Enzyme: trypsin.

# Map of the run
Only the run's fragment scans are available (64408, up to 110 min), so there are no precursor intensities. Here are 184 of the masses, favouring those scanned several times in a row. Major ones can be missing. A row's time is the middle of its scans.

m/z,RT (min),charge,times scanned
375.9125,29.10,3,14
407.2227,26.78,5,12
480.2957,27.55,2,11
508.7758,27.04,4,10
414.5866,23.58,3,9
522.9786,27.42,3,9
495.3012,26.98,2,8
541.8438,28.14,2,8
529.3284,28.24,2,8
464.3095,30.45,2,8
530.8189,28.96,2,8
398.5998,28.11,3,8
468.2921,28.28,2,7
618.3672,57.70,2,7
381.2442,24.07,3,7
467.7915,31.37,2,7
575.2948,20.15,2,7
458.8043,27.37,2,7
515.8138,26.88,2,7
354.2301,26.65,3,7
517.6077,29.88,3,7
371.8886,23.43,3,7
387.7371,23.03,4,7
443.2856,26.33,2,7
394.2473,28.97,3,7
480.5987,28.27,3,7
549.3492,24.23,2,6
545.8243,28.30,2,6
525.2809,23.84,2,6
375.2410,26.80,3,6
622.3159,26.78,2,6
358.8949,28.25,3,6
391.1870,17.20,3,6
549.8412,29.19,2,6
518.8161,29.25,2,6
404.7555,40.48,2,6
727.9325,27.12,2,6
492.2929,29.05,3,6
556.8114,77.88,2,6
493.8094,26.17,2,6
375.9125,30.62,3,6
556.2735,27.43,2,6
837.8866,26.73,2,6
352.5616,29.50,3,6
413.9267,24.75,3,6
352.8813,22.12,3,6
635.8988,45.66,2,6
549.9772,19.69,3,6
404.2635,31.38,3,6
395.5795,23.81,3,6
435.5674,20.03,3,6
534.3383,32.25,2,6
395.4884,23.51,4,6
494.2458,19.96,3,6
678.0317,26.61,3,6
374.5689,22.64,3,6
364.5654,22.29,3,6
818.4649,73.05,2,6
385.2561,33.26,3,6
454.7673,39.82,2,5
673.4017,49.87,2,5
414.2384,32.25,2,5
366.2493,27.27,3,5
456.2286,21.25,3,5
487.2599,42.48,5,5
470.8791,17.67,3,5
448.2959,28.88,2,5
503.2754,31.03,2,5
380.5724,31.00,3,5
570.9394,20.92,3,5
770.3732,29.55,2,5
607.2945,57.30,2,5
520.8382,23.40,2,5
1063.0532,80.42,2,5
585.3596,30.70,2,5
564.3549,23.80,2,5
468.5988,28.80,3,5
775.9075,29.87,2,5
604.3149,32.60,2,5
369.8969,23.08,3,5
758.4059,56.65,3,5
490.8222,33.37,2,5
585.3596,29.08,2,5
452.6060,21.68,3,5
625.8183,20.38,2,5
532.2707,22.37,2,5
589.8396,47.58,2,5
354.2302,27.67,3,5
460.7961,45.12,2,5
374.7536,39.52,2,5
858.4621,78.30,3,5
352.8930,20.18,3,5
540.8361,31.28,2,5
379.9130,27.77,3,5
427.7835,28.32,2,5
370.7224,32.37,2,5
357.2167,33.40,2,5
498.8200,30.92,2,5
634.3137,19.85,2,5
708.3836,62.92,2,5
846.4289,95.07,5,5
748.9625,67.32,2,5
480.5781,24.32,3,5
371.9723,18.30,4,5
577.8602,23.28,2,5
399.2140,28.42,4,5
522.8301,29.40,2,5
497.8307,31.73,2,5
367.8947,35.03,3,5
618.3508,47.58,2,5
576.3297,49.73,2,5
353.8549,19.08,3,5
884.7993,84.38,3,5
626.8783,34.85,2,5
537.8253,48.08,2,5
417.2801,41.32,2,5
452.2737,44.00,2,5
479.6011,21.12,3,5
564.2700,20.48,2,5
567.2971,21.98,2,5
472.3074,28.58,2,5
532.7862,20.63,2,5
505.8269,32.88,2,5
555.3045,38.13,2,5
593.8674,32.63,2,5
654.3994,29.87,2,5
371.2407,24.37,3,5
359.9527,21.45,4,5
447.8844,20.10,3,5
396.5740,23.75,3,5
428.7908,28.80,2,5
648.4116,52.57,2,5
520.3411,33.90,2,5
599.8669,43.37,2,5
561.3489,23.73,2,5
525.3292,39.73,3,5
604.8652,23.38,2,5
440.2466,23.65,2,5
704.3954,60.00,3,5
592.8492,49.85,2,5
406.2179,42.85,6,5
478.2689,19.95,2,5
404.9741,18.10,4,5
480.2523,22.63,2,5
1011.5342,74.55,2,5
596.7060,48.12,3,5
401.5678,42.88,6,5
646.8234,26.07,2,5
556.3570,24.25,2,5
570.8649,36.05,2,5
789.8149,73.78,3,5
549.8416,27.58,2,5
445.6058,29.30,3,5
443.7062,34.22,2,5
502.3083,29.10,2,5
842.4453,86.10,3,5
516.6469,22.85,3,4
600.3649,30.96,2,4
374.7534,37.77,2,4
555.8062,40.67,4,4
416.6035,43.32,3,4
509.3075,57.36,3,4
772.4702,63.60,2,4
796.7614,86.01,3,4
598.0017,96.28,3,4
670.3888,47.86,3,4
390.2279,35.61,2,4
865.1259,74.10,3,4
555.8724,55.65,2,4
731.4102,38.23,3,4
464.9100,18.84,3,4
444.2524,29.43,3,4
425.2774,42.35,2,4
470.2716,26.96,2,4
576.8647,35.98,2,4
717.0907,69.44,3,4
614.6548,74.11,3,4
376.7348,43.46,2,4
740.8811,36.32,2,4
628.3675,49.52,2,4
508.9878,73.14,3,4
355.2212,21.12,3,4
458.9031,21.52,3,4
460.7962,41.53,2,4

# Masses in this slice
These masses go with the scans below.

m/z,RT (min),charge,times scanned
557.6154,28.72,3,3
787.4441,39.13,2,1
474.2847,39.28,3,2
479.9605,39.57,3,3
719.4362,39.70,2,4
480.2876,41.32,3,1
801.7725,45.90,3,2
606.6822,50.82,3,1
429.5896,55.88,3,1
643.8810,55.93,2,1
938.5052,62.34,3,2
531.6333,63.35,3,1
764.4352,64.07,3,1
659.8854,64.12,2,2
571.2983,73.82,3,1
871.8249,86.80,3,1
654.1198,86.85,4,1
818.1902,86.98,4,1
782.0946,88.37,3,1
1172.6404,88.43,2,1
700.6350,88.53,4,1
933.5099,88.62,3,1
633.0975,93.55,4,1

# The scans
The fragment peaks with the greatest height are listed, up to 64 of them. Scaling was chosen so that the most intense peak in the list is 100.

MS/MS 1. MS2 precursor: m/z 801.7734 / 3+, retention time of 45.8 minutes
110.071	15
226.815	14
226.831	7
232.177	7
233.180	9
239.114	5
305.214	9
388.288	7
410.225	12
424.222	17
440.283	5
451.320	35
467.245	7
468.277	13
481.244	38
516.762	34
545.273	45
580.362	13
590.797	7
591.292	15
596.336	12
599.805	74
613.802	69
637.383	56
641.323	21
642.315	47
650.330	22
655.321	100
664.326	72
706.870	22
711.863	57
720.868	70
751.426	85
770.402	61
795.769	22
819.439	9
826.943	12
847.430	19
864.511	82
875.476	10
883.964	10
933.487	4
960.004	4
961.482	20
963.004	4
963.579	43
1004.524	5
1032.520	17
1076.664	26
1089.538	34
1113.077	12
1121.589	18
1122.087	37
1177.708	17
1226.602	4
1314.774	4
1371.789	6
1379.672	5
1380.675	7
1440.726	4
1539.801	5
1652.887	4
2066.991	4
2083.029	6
Peptide candidates:
#1 (tmtpro)-YQGGHNAGHTLVINGEK(tmtpro) (prob. 99%)
Ion assignments:
- y1, 451.320
- y2, 580.362
- y3, 637.383
- y4, 751.426
- y5, 864.511
- y6, 963.579
- y7, 1076.664
- y8, 1177.708
- y9, 1314.774
- y10, 1371.789
- b1, 468.277
- b2, 596.336
- b5, 847.430
- b5(2+), 424.222
- b6, 961.482
- b6(2+), 481.244
- b7, 1032.520
- b7(2+), 516.762
- b8, 1089.538
- b8(2+), 545.273
- b9, 1226.602
- b9(2+), 613.802
- b10(2+), 664.326
- b11, 1440.726
- b11(2+), 720.868
- b12, 1539.801
- b12(2+), 770.402
- b13, 1652.887
- b13(2+), 826.943
- b14(2+), 883.964
- y16-17(2+), 960.004
- b10-18(2+), 655.321
- b11-18(2+), 711.863
- a1, 440.283
- a5, 819.439
- a6, 933.487
- a7, 1004.524
- prec-18(3+), 795.769
- internal HT, 239.114
- Imm-H, 110.071
- cleaved tag, 305.214

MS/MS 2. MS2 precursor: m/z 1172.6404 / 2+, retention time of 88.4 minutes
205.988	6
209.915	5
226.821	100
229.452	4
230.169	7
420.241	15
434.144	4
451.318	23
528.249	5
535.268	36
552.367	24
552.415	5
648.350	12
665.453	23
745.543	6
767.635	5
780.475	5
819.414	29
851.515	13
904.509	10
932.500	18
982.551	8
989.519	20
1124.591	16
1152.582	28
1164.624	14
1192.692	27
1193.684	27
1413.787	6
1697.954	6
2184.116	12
Peptide candidates:
#1 (tmtpro)-DDLGNLGYPLMADLTK(tmtpro) (prob. 99%)
Ion assignments:
- y1, 451.318
- y2, 552.367
- y3, 665.453
- y4, 780.475
- y5, 851.515
- y6, 982.551
- y8, 1192.692
- b1, 420.241
- b2, 535.268
- b3, 648.350
- b5, 819.414
- b6, 932.500
- b7, 989.519
- b8, 1152.582
- a6, 904.509
- a8, 1124.591
- internal PLMAD, 528.249
- y8 M+1, 1193.684

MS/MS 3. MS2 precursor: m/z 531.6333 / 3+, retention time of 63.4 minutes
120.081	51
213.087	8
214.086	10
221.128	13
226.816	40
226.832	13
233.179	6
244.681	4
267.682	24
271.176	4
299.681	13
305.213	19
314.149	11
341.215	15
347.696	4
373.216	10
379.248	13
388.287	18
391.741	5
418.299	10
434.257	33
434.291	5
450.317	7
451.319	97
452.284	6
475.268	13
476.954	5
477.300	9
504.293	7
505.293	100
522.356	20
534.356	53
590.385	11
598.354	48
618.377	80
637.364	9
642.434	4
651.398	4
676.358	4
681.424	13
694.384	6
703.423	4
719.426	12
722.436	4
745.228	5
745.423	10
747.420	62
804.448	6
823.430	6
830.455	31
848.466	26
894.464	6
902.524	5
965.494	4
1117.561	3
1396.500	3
Peptide candidates:
#1 (tmtpro)-EALETFM(ox)K(tmtpro) (prob. 99%)
Ion assignments:
- y1, 451.319
- y2, 598.354
- y2(2+), 299.681
- y3, 745.423
- y3(2+), 373.216
- b1, 434.257
- b2, 505.293
- b3, 618.377
- b4, 747.420
- b5, 848.466
- y1-17, 434.291
- y2-64, 534.356
- y2-64(2+), 267.682
- y3-64, 681.424
- y3-64(2+), 341.215
- b5-18, 830.455
- a2, 477.300
- a3, 590.385
- a4, 719.426
- Imm-F, 120.081
- cleaved tag, 305.213

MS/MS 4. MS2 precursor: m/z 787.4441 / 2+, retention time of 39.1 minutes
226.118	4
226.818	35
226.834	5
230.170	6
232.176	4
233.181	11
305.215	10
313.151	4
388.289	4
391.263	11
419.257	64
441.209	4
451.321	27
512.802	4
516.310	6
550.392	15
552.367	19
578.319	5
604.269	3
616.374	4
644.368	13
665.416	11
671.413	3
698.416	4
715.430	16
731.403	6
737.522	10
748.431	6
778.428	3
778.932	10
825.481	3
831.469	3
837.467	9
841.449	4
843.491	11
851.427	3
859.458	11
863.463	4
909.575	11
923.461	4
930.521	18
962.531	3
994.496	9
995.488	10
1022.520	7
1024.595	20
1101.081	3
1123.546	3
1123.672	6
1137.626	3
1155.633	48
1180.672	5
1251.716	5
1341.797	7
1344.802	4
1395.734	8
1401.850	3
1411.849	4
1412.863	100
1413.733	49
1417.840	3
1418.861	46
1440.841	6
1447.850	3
Peptide candidates:
#1 (tmtpro)-NPQSQYTK(tmtpro) (prob. 99%)
Ion assignments:
- y1, 451.321
- y2, 552.367
- y3, 715.430
- y4, 843.491
- y5, 930.521
- y7, 1155.633
- y7(2+), 578.319
- b1, 419.257
- b2, 516.310
- b3, 644.368
- b4, 731.403
- b5, 859.458
- b6, 1022.520
- y4-18, 825.481
- y7-18, 1137.626
- b5-18, 841.449
- a1, 391.263
- a3, 616.374
- a5, 831.469
- prec-17(2+), 778.932
- internal PQS, 313.151
- internal PQSQ, 441.209
- internal PQSQY, 604.269
- cleaved tag, 305.215

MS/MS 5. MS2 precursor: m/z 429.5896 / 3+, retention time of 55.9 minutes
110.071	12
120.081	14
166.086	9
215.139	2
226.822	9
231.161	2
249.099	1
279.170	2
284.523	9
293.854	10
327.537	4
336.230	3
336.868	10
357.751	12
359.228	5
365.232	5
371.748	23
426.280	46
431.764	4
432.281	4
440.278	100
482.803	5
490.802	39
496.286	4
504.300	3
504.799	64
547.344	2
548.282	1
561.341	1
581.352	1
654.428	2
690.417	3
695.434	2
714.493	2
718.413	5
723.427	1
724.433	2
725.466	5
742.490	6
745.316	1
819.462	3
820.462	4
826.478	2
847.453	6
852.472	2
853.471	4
Peptide candidates:
#1 (tmtpro)-RPLAHEIF (prob. 99%)
Ion assignments:
- y1, 166.086
- y2, 279.170
- b1(2+), 231.161
- b3(2+), 336.230
- b4, 742.490
- b4(2+), 371.748
- b5(2+), 440.278
- b6(2+), 504.799
- b7(2+), 561.341
- b3-17, 654.428
- b4-17, 725.466
- b5-17(2+), 431.764
- b6-17(2+), 496.286
- a4, 714.493
- internal PLAHE, 548.282
- Imm-H, 110.071
- Imm-F, 120.081

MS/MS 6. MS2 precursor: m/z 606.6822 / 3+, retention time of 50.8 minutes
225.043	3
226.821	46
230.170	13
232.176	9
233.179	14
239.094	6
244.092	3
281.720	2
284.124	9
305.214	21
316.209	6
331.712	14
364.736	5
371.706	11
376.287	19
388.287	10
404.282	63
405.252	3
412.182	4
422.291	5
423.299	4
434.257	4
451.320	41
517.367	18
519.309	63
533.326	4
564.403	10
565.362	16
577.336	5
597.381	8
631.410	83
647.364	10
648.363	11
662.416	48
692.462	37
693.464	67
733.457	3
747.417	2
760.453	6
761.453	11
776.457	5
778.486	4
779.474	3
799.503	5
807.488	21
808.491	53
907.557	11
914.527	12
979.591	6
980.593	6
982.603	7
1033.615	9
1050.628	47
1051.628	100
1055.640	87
Peptide candidates:
#1 (tmtpro)-VINPADQNPNK(tmtpro) (prob. 99%)
Ion assignments:
- y1, 451.320
- y2, 565.362
- y3, 662.416
- y3(2+), 331.712
- y4, 776.457
- b1, 404.282
- b2, 517.367
- b3, 631.410
- b5, 799.503
- b6, 914.527
- a1, 376.287
- internal PAD, 284.124
- internal PADQ, 412.182
- cleaved tag, 305.214

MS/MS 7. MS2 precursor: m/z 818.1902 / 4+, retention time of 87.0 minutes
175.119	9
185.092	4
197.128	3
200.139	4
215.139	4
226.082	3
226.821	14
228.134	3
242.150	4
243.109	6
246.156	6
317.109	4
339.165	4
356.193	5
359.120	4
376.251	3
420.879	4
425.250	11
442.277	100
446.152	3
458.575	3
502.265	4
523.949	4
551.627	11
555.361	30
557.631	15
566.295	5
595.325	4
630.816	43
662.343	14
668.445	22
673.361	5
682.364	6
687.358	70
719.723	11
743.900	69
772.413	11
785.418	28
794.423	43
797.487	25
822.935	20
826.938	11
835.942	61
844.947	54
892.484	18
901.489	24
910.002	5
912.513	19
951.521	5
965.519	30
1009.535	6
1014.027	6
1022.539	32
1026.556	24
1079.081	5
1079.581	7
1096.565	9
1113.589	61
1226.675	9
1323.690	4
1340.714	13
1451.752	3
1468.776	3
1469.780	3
Peptide candidates:
#1 (tmtpro)-AGNDANRQELLTTLQNLSNDELLPVAR (prob. 99%)
Ion assignments:
- y1, 175.119
- y2, 246.156
- y4, 442.277
- y5, 555.361
- y6, 668.445
- y7, 797.487
- y8, 912.513
- y9, 1026.556
- y10, 1113.589
- y11, 1226.675
- y12, 1340.714
- y13, 1468.776
- y16(2+), 892.484
- b1, 376.251
- b4, 662.343
- b7(2+), 502.265
- b8(2+), 566.295
- b9(2+), 630.816
- b10(2+), 687.358
- b11(2+), 743.900
- b12(2+), 794.423
- b13(2+), 844.947
- b14(2+), 901.489
- b15(2+), 965.519
- b16(2+), 1022.539
- b17(2+), 1079.081
- y4-17, 425.250
- y9-17, 1009.535
- y10-17, 1096.565
- y12-17, 1323.690
- y13-17, 1451.752
- b12-18(2+), 785.418
- b13-18(2+), 835.942
- b16-17(2+), 1014.027
- internal PV, 197.128
- internal NL-28, 200.139
- internal LT, 215.139
- internal NL, 228.134
- internal LQ, 242.150
- internal QN, 243.109
- internal SND, 317.109
- internal LQN, 356.193
- internal NDE, 359.120
- internal SNDE, 446.152
- b17(2+) M+1, 1079.581
- y13 M+1, 1469.780

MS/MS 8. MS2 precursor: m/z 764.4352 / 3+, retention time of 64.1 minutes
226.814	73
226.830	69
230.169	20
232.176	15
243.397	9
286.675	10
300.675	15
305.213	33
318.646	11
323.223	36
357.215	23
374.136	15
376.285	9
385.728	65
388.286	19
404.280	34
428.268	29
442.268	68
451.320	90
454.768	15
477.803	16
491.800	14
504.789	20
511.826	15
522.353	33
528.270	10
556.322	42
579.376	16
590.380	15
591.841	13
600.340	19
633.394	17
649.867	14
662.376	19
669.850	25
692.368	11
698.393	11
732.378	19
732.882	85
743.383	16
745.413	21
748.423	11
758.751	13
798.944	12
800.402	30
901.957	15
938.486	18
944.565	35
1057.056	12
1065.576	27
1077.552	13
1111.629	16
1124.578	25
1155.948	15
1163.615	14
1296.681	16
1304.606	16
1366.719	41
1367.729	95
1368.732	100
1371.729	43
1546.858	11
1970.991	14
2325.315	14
Peptide candidates:
#1 (tmtpro)-ASHLGLVEATPEM(ox)IAK(tmtpro) (prob. 99%)
Ion assignments:
- y1, 451.320
- y2, 522.353
- y6(2+), 504.789
- b3, 600.340
- b3(2+), 300.675
- b4(2+), 357.215
- b5(2+), 385.728
- b6(2+), 442.268
- b7(2+), 491.800
- b8, 1111.629
- b8(2+), 556.322
- b9(2+), 591.841
- y6-64, 944.565
- y8-17, 1163.615
- prec-17(3+), 758.751
- internal PEM(ox), 374.136
- cleaved tag, 305.213

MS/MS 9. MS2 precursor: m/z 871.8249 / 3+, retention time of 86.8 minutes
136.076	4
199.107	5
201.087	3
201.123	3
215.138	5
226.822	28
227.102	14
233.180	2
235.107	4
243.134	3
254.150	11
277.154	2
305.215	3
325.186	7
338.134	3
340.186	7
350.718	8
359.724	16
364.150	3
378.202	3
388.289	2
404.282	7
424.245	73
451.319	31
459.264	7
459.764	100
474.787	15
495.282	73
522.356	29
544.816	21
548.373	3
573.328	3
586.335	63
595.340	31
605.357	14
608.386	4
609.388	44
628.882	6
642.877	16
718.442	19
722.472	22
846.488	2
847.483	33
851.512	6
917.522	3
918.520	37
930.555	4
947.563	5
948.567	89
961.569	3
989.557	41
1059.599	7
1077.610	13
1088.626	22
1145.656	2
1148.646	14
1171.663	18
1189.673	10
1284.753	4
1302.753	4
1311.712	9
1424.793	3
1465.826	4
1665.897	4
Peptide candidates:
#1 (tmtpro)-VGGSLEAAVTLYAEPELSAK(tmtpro) (prob. 99%)
Ion assignments:
- y1, 451.319
- y2, 522.356
- y3, 609.388
- y4, 722.472
- y5, 851.512
- y6, 948.567
- y6(2+), 474.787
- y7, 1077.610
- y8, 1148.646
- y9, 1311.712
- y10, 1424.793
- b1, 404.282
- b4, 605.357
- b5, 718.442
- b6, 847.483
- b7, 918.520
- b8, 989.557
- b9, 1088.626
- b10, 1189.673
- b11, 1302.753
- b12, 1465.826
- b14, 1665.897
- y6-18, 930.555
- y7-18, 1059.599
- b10-18, 1171.663
- b11-18, 1284.753
- internal EP-28, 199.107
- internal EA, 201.087
- internal SL, 201.123
- internal TL, 215.138
- internal EP, 227.102
- internal YA, 235.107
- internal LE, 243.134
- internal LY, 277.154
- internal PEL, 340.186
- internal YAE, 364.150
- internal TLY, 378.202
- Imm-Y, 136.076
- cleaved tag, 305.215

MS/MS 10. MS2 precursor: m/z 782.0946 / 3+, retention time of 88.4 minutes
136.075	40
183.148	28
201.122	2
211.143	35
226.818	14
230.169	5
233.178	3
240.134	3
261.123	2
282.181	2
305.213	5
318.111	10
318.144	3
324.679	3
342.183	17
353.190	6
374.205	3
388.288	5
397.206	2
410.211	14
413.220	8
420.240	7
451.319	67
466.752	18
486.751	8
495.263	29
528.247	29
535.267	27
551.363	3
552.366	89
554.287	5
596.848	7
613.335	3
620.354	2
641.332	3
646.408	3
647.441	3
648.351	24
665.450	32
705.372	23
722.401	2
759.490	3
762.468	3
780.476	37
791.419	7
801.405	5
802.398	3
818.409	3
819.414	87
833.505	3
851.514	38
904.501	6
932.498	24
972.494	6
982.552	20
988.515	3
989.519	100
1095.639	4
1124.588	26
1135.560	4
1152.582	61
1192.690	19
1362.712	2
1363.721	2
The same neutral mass as scan 2, at another charge and at about the same time. Shared peaks include that scan's b8, y1, y2, y3, y4, y5, y6 and y8.
Peptide candidates:
#1 (tmtpro)-DDLGNLGYPLMADLTK(tmtpro) (prob. 99%)
Ion assignments:
- y1, 451.319
- y2, 552.366
- y3, 665.450
- y4, 780.476
- y5, 851.514
- y6, 982.552
- y7, 1095.639
- y8, 1192.690
- y8(2+), 596.848
- b1, 420.240
- b2, 535.267
- b3, 648.351
- b4, 705.372
- b5, 819.414
- b6, 932.498
- b7, 989.519
- b8, 1152.582
- b10, 1362.712
- y3-18, 647.441
- y4-18, 762.468
- y5-18, 833.505
- b5-18, 801.405
- b7-17, 972.494
- b8-17, 1135.560
- a3, 620.354
- a5, 791.419
- a6, 904.501
- a8, 1124.588
- internal PL-28, 183.148
- internal PL, 211.143
- internal YP, 261.123
- internal MAD, 318.111
- internal GYP, 318.144
- internal PLM, 342.183
- internal YPL, 374.205
- internal PLMA, 413.220
- internal PLMAD, 528.247
- internal PLMADL, 641.332
- Imm-Y, 136.075
- cleaved tag, 305.213
- b10 M+1, 1363.721

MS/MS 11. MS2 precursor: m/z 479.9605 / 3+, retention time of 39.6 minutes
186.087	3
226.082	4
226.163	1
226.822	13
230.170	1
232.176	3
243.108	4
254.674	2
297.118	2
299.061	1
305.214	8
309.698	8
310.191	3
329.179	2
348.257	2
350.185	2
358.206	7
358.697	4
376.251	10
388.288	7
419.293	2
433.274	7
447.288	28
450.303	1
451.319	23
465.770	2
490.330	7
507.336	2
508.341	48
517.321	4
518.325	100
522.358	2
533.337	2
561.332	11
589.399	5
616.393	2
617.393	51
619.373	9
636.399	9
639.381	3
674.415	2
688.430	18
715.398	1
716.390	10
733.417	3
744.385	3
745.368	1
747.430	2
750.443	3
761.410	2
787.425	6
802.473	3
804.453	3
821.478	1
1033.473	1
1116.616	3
Peptide candidates:
#1 (tmtpro)-AAAVANQGK(tmtpro) (prob. 99%)
Ion assignments:
- y1, 451.319
- y1(2+), 226.163
- y2, 508.341
- y2(2+), 254.674
- y3, 636.399
- y4, 750.443
- y5, 821.478
- b1, 376.251
- b2, 447.288
- b3, 518.325
- b4, 617.393
- b5, 688.430
- b6, 802.473
- y3-17, 619.373
- y3-17(2+), 310.191
- y4-17, 733.417
- y5-17, 804.453
- a1, 348.257
- a2, 419.293
- a3, 490.330
- a4, 589.399
- internal AN, 186.087
- internal NQ, 243.108
- cleaved tag, 305.214

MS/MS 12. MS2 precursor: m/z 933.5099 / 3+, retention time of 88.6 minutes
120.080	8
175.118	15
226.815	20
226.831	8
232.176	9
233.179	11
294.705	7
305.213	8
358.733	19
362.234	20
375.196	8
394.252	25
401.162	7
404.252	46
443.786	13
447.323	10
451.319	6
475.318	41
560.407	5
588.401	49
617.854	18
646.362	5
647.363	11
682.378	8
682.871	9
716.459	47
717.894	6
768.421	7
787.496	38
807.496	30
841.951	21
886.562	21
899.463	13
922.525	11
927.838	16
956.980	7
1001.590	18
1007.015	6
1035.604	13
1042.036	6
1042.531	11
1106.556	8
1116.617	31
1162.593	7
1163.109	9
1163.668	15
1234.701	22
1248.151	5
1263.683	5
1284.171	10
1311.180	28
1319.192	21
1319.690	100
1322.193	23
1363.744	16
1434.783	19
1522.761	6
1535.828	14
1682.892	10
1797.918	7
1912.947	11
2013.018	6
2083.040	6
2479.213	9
Peptide candidates:
#1 (tmtpro)-GLLQAVDDFTAEAQLDK(tmtpro)AER (prob. 99%)
Ion assignments:
- y1, 175.118
- y3, 375.196
- y4, 807.496
- y4(2+), 404.252
- y5, 922.525
- y6, 1035.604
- y7, 1163.668
- y8, 1234.701
- y8(2+), 617.854
- y9, 1363.744
- y9(2+), 682.378
- y10, 1434.783
- y10(2+), 717.894
- y11, 1535.828
- y11(2+), 768.421
- y12, 1682.892
- y12(2+), 841.951
- y13, 1797.918
- y13(2+), 899.463
- y14, 1912.947
- y14(2+), 956.980
- y16, 2083.040
- y16(2+), 1042.036
- y18(2+), 1162.593
- b1, 362.234
- b2, 475.318
- b3, 588.401
- b4, 716.459
- b5, 787.496
- b6, 886.562
- b7, 1001.590
- b8, 1116.617
- b9, 1263.683
- a2, 447.323
- a3, 560.407
- prec-17(3+), 927.838
- internal AVDD, 401.162
- Imm-F, 120.080
- cleaved tag, 305.213
- y16(2+) M+1, 1042.531

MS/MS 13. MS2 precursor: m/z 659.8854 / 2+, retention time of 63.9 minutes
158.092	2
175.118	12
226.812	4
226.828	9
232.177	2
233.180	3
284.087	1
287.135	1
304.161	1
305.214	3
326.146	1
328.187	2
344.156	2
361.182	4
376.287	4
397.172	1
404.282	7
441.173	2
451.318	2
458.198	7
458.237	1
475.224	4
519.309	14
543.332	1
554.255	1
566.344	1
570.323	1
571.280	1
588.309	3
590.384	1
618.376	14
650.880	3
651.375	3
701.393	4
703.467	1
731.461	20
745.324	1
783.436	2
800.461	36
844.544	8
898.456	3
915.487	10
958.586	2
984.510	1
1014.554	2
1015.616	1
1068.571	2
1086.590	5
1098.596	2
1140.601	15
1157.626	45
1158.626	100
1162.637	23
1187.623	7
Peptide candidates:
#1 (tmtpro)-VDVLINGER (prob. 99%)
Ion assignments:
- y1, 175.118
- y2, 304.161
- y3, 361.182
- y4, 475.224
- y5, 588.309
- y6, 701.393
- y7, 800.461
- y8, 915.487
- b1, 404.282
- b2, 519.309
- b3, 618.376
- b4, 731.461
- b5, 844.544
- b6, 958.586
- b7, 1015.616
- y1-17, 158.092
- y2-17, 287.135
- y3-17, 344.156
- y4-17, 458.198
- y5-17, 571.280
- y7-17, 783.436
- y8-17, 898.456
- a1, 376.287
- a3, 590.384
- a4, 703.467
- prec-18(2+), 650.880
- prec-17(2+), 651.375
- internal DVL, 328.187
- cleaved tag, 305.214

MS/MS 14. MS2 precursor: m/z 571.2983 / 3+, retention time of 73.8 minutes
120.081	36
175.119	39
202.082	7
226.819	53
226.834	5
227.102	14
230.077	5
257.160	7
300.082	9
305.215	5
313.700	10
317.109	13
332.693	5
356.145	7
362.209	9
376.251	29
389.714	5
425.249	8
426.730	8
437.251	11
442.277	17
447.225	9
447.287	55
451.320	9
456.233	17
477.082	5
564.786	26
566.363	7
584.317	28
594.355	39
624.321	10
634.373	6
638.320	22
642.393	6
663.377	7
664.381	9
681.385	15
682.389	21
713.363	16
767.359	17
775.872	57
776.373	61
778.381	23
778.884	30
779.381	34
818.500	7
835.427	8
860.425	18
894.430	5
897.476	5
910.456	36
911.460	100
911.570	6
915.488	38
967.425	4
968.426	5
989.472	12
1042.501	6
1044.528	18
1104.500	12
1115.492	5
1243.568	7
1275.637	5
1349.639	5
Peptide candidates:
#1 (tmtpro)-FRDEFEFYVR (prob. 99%)
Ion assignments:
- y1, 175.119
- y3, 437.251
- y4, 584.317
- y5, 713.363
- y6, 860.425
- y7, 989.472
- y8, 1104.500
- b3(2+), 362.209
- b4(2+), 426.730
- b6(2+), 564.786
- b7, 1275.637
- b7(2+), 638.320
- y2-17, 257.160
- y9-17, 1243.568
- b4-17, 835.427
- Imm-F, 120.081
- cleaved tag, 305.215

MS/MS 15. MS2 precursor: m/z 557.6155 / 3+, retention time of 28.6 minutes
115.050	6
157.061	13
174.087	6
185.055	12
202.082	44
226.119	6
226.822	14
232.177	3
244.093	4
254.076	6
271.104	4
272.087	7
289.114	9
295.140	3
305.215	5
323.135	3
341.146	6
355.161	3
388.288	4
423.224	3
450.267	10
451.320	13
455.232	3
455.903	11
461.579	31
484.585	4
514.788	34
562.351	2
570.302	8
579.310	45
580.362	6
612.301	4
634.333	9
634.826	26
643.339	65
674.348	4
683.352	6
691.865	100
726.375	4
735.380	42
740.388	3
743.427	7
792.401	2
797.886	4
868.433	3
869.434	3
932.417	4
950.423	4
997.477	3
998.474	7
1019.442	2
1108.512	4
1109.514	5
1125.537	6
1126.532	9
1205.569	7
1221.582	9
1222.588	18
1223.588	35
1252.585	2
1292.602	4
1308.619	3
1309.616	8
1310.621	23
Peptide candidates:
#1 SNSPQEERYEK(tmtpro) (prob. 99%)
Ion assignments:
- y1, 451.320
- y2, 580.362
- y3, 743.427
- y4(2+), 450.267
- y5(2+), 514.788
- y6(2+), 579.310
- y7(2+), 643.339
- y8(2+), 691.865
- y8(3+), 461.579
- y9(2+), 735.380
- y10(2+), 792.401
- b2, 202.082
- b3, 289.114
- y2-18, 562.351
- y6-18(2+), 570.302
- y7-18(2+), 634.333
- y7-17(2+), 634.826
- y8-17(2+), 683.352
- y9-18(2+), 726.375
- b2-17, 185.055
- b3-18, 271.104
- b3-17, 272.087
- a2, 174.087
- internal PQ, 226.119
- internal PQE, 355.161
- cleaved tag, 305.215

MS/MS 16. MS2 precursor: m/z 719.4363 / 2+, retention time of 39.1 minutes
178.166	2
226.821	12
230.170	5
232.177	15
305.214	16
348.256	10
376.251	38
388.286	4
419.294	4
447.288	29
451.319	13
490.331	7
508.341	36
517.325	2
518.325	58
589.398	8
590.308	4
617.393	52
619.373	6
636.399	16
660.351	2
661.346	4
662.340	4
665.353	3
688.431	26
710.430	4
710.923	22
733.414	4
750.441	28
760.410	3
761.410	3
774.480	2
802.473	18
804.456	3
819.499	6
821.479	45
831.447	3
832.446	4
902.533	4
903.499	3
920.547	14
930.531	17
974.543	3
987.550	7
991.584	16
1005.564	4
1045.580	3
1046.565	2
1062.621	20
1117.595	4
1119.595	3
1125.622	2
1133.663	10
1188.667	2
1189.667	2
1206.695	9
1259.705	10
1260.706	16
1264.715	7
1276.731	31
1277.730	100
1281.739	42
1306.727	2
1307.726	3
Same neutral mass as scan 11, at another charge and at about the same time. Recurring here: scan 11's b4, b5, b6, y1, y2, y3, y4 and y5.
Peptide candidates:
#1 (tmtpro)-AAAVANQGK(tmtpro) (prob. 99%)
Ion assignments:
- y1, 451.319
- y2, 508.341
- y3, 636.399
- y4, 750.441
- y5, 821.479
- y6, 920.547
- y7, 991.584
- y8, 1062.621
- b1, 376.251
- b2, 447.288
- b3, 518.325
- b4, 617.393
- b5, 688.431
- b6, 802.473
- b7, 930.531
- b8, 987.550
- y3-17, 619.373
- y4-17, 733.414
- y5-17, 804.456
- a1, 348.256
- a2, 419.294
- a3, 490.331
- a4, 589.398
- a6, 774.480
- a7, 902.533
- prec-18(2+), 710.430
- prec-17(2+), 710.923
- cleaved tag, 305.214

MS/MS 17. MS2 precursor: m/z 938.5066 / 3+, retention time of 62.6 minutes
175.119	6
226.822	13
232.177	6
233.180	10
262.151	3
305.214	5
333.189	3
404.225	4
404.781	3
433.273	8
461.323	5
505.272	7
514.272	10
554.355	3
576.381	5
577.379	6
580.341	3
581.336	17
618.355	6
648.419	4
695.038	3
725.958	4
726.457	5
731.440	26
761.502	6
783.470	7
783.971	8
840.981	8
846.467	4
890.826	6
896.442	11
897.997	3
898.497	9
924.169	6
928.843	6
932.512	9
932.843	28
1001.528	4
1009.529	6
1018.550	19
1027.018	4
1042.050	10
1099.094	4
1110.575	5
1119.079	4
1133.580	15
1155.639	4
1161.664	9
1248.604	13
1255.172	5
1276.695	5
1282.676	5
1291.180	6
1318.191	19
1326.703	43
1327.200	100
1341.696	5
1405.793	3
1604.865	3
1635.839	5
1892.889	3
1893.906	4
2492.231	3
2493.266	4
Peptide candidates:
#1 (tmtpro)-QFNSDITVTNLDGTGK(tmtpro)PANGR (prob. 99%)
Ion assignments:
- y1, 175.119
- y5, 514.272
- y9, 1161.664
- y9(2+), 581.336
- y10, 1276.695
- y13, 1604.865
- b1, 433.273
- b2, 580.341
- b5, 896.442
- b6, 1009.529
- b7, 1110.575
- b19-18(2+), 1282.676
- cleaved tag, 305.214

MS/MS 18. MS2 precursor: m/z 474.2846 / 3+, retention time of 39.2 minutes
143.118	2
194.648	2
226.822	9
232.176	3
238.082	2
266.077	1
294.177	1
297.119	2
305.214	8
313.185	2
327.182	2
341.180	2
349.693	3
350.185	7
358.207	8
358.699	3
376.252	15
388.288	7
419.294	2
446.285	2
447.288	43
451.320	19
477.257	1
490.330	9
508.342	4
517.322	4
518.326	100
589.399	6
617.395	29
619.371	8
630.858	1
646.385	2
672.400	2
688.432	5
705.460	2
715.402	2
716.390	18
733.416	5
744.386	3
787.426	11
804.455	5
Against scan 16, the neutral mass is about 17.03 Da lighter. Shared peaks include scan 16's b1, b2, b3, b4, b5, y1 and y2. Shifted by that mass: scan 16's y4 to 733.416, y5 to 804.455.
Peptide candidates:
#1 (tmtpro)-AAAVAN(-nh3)QGK(tmtpro) (prob. 55%)
#2 (tmtpro)-AAAVANQ(-nh3)GK(tmtpro) (prob. 20%)
#3 none of these (prob. 25%)
Ion assignments, assuming the first:
- y1, 451.320
- y2, 508.342
- y4, 733.416
- y5, 804.455
- b1, 376.252
- b2, 447.288
- b3, 518.326
- b4, 617.395
- b5, 688.432
- y3-17, 619.371
- y4-18, 715.402
- y4-17, 716.390
- y4-17(2+), 358.699
- y5-17, 787.426
- a2, 419.294
- a3, 490.330
- a4, 589.399
- internal AN(-nh3)Q, 297.119
- internal AAVA, 313.185
- cleaved tag, 305.214

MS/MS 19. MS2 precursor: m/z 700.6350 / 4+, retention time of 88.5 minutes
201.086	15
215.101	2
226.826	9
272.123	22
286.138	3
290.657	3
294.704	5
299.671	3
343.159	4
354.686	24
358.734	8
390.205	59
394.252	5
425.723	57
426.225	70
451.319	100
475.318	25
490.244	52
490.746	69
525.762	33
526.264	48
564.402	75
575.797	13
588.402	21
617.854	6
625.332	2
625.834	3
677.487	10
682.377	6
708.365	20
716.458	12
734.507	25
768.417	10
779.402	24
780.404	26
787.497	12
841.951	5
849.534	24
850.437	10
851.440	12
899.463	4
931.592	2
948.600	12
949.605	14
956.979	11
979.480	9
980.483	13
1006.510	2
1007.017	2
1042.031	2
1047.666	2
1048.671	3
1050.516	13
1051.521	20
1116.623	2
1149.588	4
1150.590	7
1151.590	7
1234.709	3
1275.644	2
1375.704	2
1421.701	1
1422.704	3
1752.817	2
Peptide candidates:
#1 (tmtpro)-GLLQAVDDFTAEAQLDK(tmtpro)AER via the M+1 peak (prob. 90%)
Ion assignments:
- y8, 1234.709
- y8(2+), 617.854
- y9(2+), 682.377
- y11(2+), 768.417
- y12(2+), 841.951
- y13(2+), 899.463
- y14(2+), 956.979
- y15(2+), 1006.510
- y16(2+), 1042.031
- b2, 475.318
- b3, 588.402
- b4, 716.458
- b5, 787.497
- b8, 1116.623
- y15(2+) M+1, 1007.017

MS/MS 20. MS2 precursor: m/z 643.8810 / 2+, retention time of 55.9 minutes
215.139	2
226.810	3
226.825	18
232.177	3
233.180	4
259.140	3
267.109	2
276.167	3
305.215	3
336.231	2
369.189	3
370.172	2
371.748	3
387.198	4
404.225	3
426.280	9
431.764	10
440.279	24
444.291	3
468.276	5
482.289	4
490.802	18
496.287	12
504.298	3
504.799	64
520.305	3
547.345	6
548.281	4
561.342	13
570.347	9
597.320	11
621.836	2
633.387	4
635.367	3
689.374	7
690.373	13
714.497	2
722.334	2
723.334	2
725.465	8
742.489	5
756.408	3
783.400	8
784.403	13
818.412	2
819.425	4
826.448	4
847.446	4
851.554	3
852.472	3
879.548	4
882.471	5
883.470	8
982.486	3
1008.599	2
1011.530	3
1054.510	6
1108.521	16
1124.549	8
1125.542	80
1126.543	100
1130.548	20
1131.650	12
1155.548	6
Same neutral mass as scan 5, in a different charge state and at about the same time. Shared peaks include scan 5's b4, b4(2+), b5(2+), b6(2+) and b7(2+).
Peptide candidates:
#1 (tmtpro)-RPLAHEIF (prob. 90%)
Ion assignments:
- y7, 826.448
- b4, 742.489
- b4(2+), 371.748
- b5, 879.548
- b5(2+), 440.279
- b6, 1008.599
- b6(2+), 504.799
- b7(2+), 561.342
- b4-17, 725.465
- b5-17(2+), 431.764
- b6-17(2+), 496.287
- a4, 714.497
- a5, 851.554
- prec-17(2+), 635.367
- internal PLAHE, 548.281
- cleaved tag, 305.215
Probably co-isolated: (tmtpro)-YEWVQTR/2 at m/z 643.35, with y2 276.167, y3 404.225, b2 597.320, y5 689.374, b3 783.400, y6 818.412, b4 882.471

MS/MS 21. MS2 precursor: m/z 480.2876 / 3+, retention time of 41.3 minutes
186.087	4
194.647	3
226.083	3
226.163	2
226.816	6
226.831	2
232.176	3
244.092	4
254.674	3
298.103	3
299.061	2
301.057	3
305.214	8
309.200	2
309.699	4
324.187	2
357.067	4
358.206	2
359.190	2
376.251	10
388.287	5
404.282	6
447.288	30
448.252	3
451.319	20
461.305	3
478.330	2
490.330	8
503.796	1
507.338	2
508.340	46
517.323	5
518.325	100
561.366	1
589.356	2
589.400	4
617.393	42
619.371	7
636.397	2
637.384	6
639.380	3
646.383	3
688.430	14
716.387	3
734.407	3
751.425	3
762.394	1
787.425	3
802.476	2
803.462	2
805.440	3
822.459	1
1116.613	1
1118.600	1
Relative to scan 11, this peptide measures about 0.98 Da heavier. Recurring here: scan 11's b3, b4, b5, b6, y1, y1(2+), y2 and y2(2+). Moved by the same mass: that scan's y3 to 637.384, y4 to 751.425, y5 to 822.459.
Peptide candidates:
#1 (tmtpro)-AAAVANQ(deam)GK(tmtpro) (prob. 90%)
#2 (tmtpro)-AAAVAN(deam)QGK(tmtpro) (prob. 5%)
Ion assignments, assuming the first:
- y1, 451.319
- y1(2+), 226.163
- y2, 508.340
- y2(2+), 254.674
- y3, 637.384
- y4, 751.425
- y5, 822.459
- b1, 376.251
- b2, 447.288
- b3, 518.325
- b4, 617.393
- b5, 688.430
- b6, 802.476
- y3-18, 619.371
- y5-17, 805.440
- a3, 490.330
- a4, 589.400
- internal AN, 186.087
- internal NQ(deam), 244.092
- cleaved tag, 305.214

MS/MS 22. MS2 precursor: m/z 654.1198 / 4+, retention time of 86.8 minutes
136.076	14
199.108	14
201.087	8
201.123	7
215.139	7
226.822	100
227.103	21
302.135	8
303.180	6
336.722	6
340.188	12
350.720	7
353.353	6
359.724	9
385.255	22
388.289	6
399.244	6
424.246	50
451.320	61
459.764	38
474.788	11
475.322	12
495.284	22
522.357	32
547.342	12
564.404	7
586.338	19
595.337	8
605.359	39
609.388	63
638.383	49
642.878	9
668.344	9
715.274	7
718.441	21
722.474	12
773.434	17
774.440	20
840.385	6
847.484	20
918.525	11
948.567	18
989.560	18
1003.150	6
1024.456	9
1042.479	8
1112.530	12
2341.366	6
Same neutral mass as scan 9, at another charge and at about the same time. Shared peaks include that scan's b7, b8, y1, y2, y3, y4, y6 and y6(2+).
Peptide candidates:
#1 (tmtpro)-VGGSLEAAVTLYAEPELSAK(tmtpro) (prob. 99%)
Ion assignments:
- y1, 451.320
- y2, 522.357
- y3, 609.388
- y4, 722.474
- y6, 948.567
- y6(2+), 474.788
- b4, 605.359
- b5, 718.441
- b6, 847.484
- b7, 918.525
- b8, 989.560
- internal PEL, 340.188
- Imm-Y, 136.076

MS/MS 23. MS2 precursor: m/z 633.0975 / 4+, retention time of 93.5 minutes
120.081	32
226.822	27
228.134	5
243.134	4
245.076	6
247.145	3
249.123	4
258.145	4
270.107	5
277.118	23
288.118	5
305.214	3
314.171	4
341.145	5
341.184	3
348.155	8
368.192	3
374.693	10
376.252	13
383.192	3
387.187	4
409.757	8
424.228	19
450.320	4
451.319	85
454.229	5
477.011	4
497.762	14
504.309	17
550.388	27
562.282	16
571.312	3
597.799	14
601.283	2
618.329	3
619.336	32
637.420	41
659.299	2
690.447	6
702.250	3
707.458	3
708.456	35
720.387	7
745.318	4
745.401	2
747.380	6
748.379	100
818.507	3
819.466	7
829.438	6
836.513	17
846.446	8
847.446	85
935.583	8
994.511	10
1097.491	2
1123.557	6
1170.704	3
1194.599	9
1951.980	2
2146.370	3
Peptide candidates:
#1 (tmtpro)-AQDEVFEALESAVQASVK(tmtpro) (prob. 99%)
Ion assignments:
- y1, 451.319
- y2, 550.388
- y3, 637.420
- y4, 708.456
- y5, 836.513
- y6, 935.583
- b1, 376.252
- b2, 504.309
- b3, 619.336
- b4, 748.379
- b5, 847.446
- b6, 994.511
- b7, 1123.557
- b8, 1194.599
- y4-18, 690.447
- y5-18, 818.507
- y5-18(2+), 409.757
- b5-18, 829.438
- a4, 720.387
- internal VQ, 228.134
- internal LE, 243.134
- internal DE, 245.076
- internal VF, 247.145
- internal FE-28, 249.123
- internal SAV, 258.145
- internal ESA-18, 270.107
- internal FE, 277.118
- internal ESA, 288.118
- internal EAL, 314.171
- internal FEA, 348.155
- internal ESAV, 387.187
- Imm-F, 120.081
- cleaved tag, 305.214

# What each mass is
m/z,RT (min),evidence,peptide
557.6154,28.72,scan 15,SNSPQEERYEK(tmtpro)
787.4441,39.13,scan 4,(tmtpro)-NPQSQYTK(tmtpro)
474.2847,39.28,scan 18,(tmtpro)-AAAVAN(-nh3)QGK(tmtpro) (uncertain)
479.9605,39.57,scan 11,(tmtpro)-AAAVANQGK(tmtpro)
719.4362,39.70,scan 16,(tmtpro)-AAAVANQGK(tmtpro)
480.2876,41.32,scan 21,(tmtpro)-AAAVANQ(deam)GK(tmtpro) (site uncertain)
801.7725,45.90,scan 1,(tmtpro)-YQGGHNAGHTLVINGEK(tmtpro)
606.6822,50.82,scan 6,(tmtpro)-VINPADQNPNK(tmtpro)
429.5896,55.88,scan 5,(tmtpro)-RPLAHEIF
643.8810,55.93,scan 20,(tmtpro)-RPLAHEIF
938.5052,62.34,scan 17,(tmtpro)-QFNSDITVTNLDGTGK(tmtpro)PANGR
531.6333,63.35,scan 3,(tmtpro)-EALETFM(ox)K(tmtpro)
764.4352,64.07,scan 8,(tmtpro)-ASHLGLVEATPEM(ox)IAK(tmtpro)
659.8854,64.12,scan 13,(tmtpro)-VDVLINGER
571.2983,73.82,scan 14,(tmtpro)-FRDEFEFYVR
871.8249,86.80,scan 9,(tmtpro)-VGGSLEAAVTLYAEPELSAK(tmtpro)
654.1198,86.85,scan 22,(tmtpro)-VGGSLEAAVTLYAEPELSAK(tmtpro)
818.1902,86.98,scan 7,(tmtpro)-AGNDANRQELLTTLQNLSNDELLPVAR
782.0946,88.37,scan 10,(tmtpro)-DDLGNLGYPLMADLTK(tmtpro)
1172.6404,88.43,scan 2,(tmtpro)-DDLGNLGYPLMADLTK(tmtpro)
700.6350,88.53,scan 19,(tmtpro)-GLLQAVDDFTAEAQLDK(tmtpro)AER via the M+1 peak
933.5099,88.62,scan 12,(tmtpro)-GLLQAVDDFTAEAQLDK(tmtpro)AER
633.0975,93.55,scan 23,(tmtpro)-AQDEVFEALESAVQASVK(tmtpro)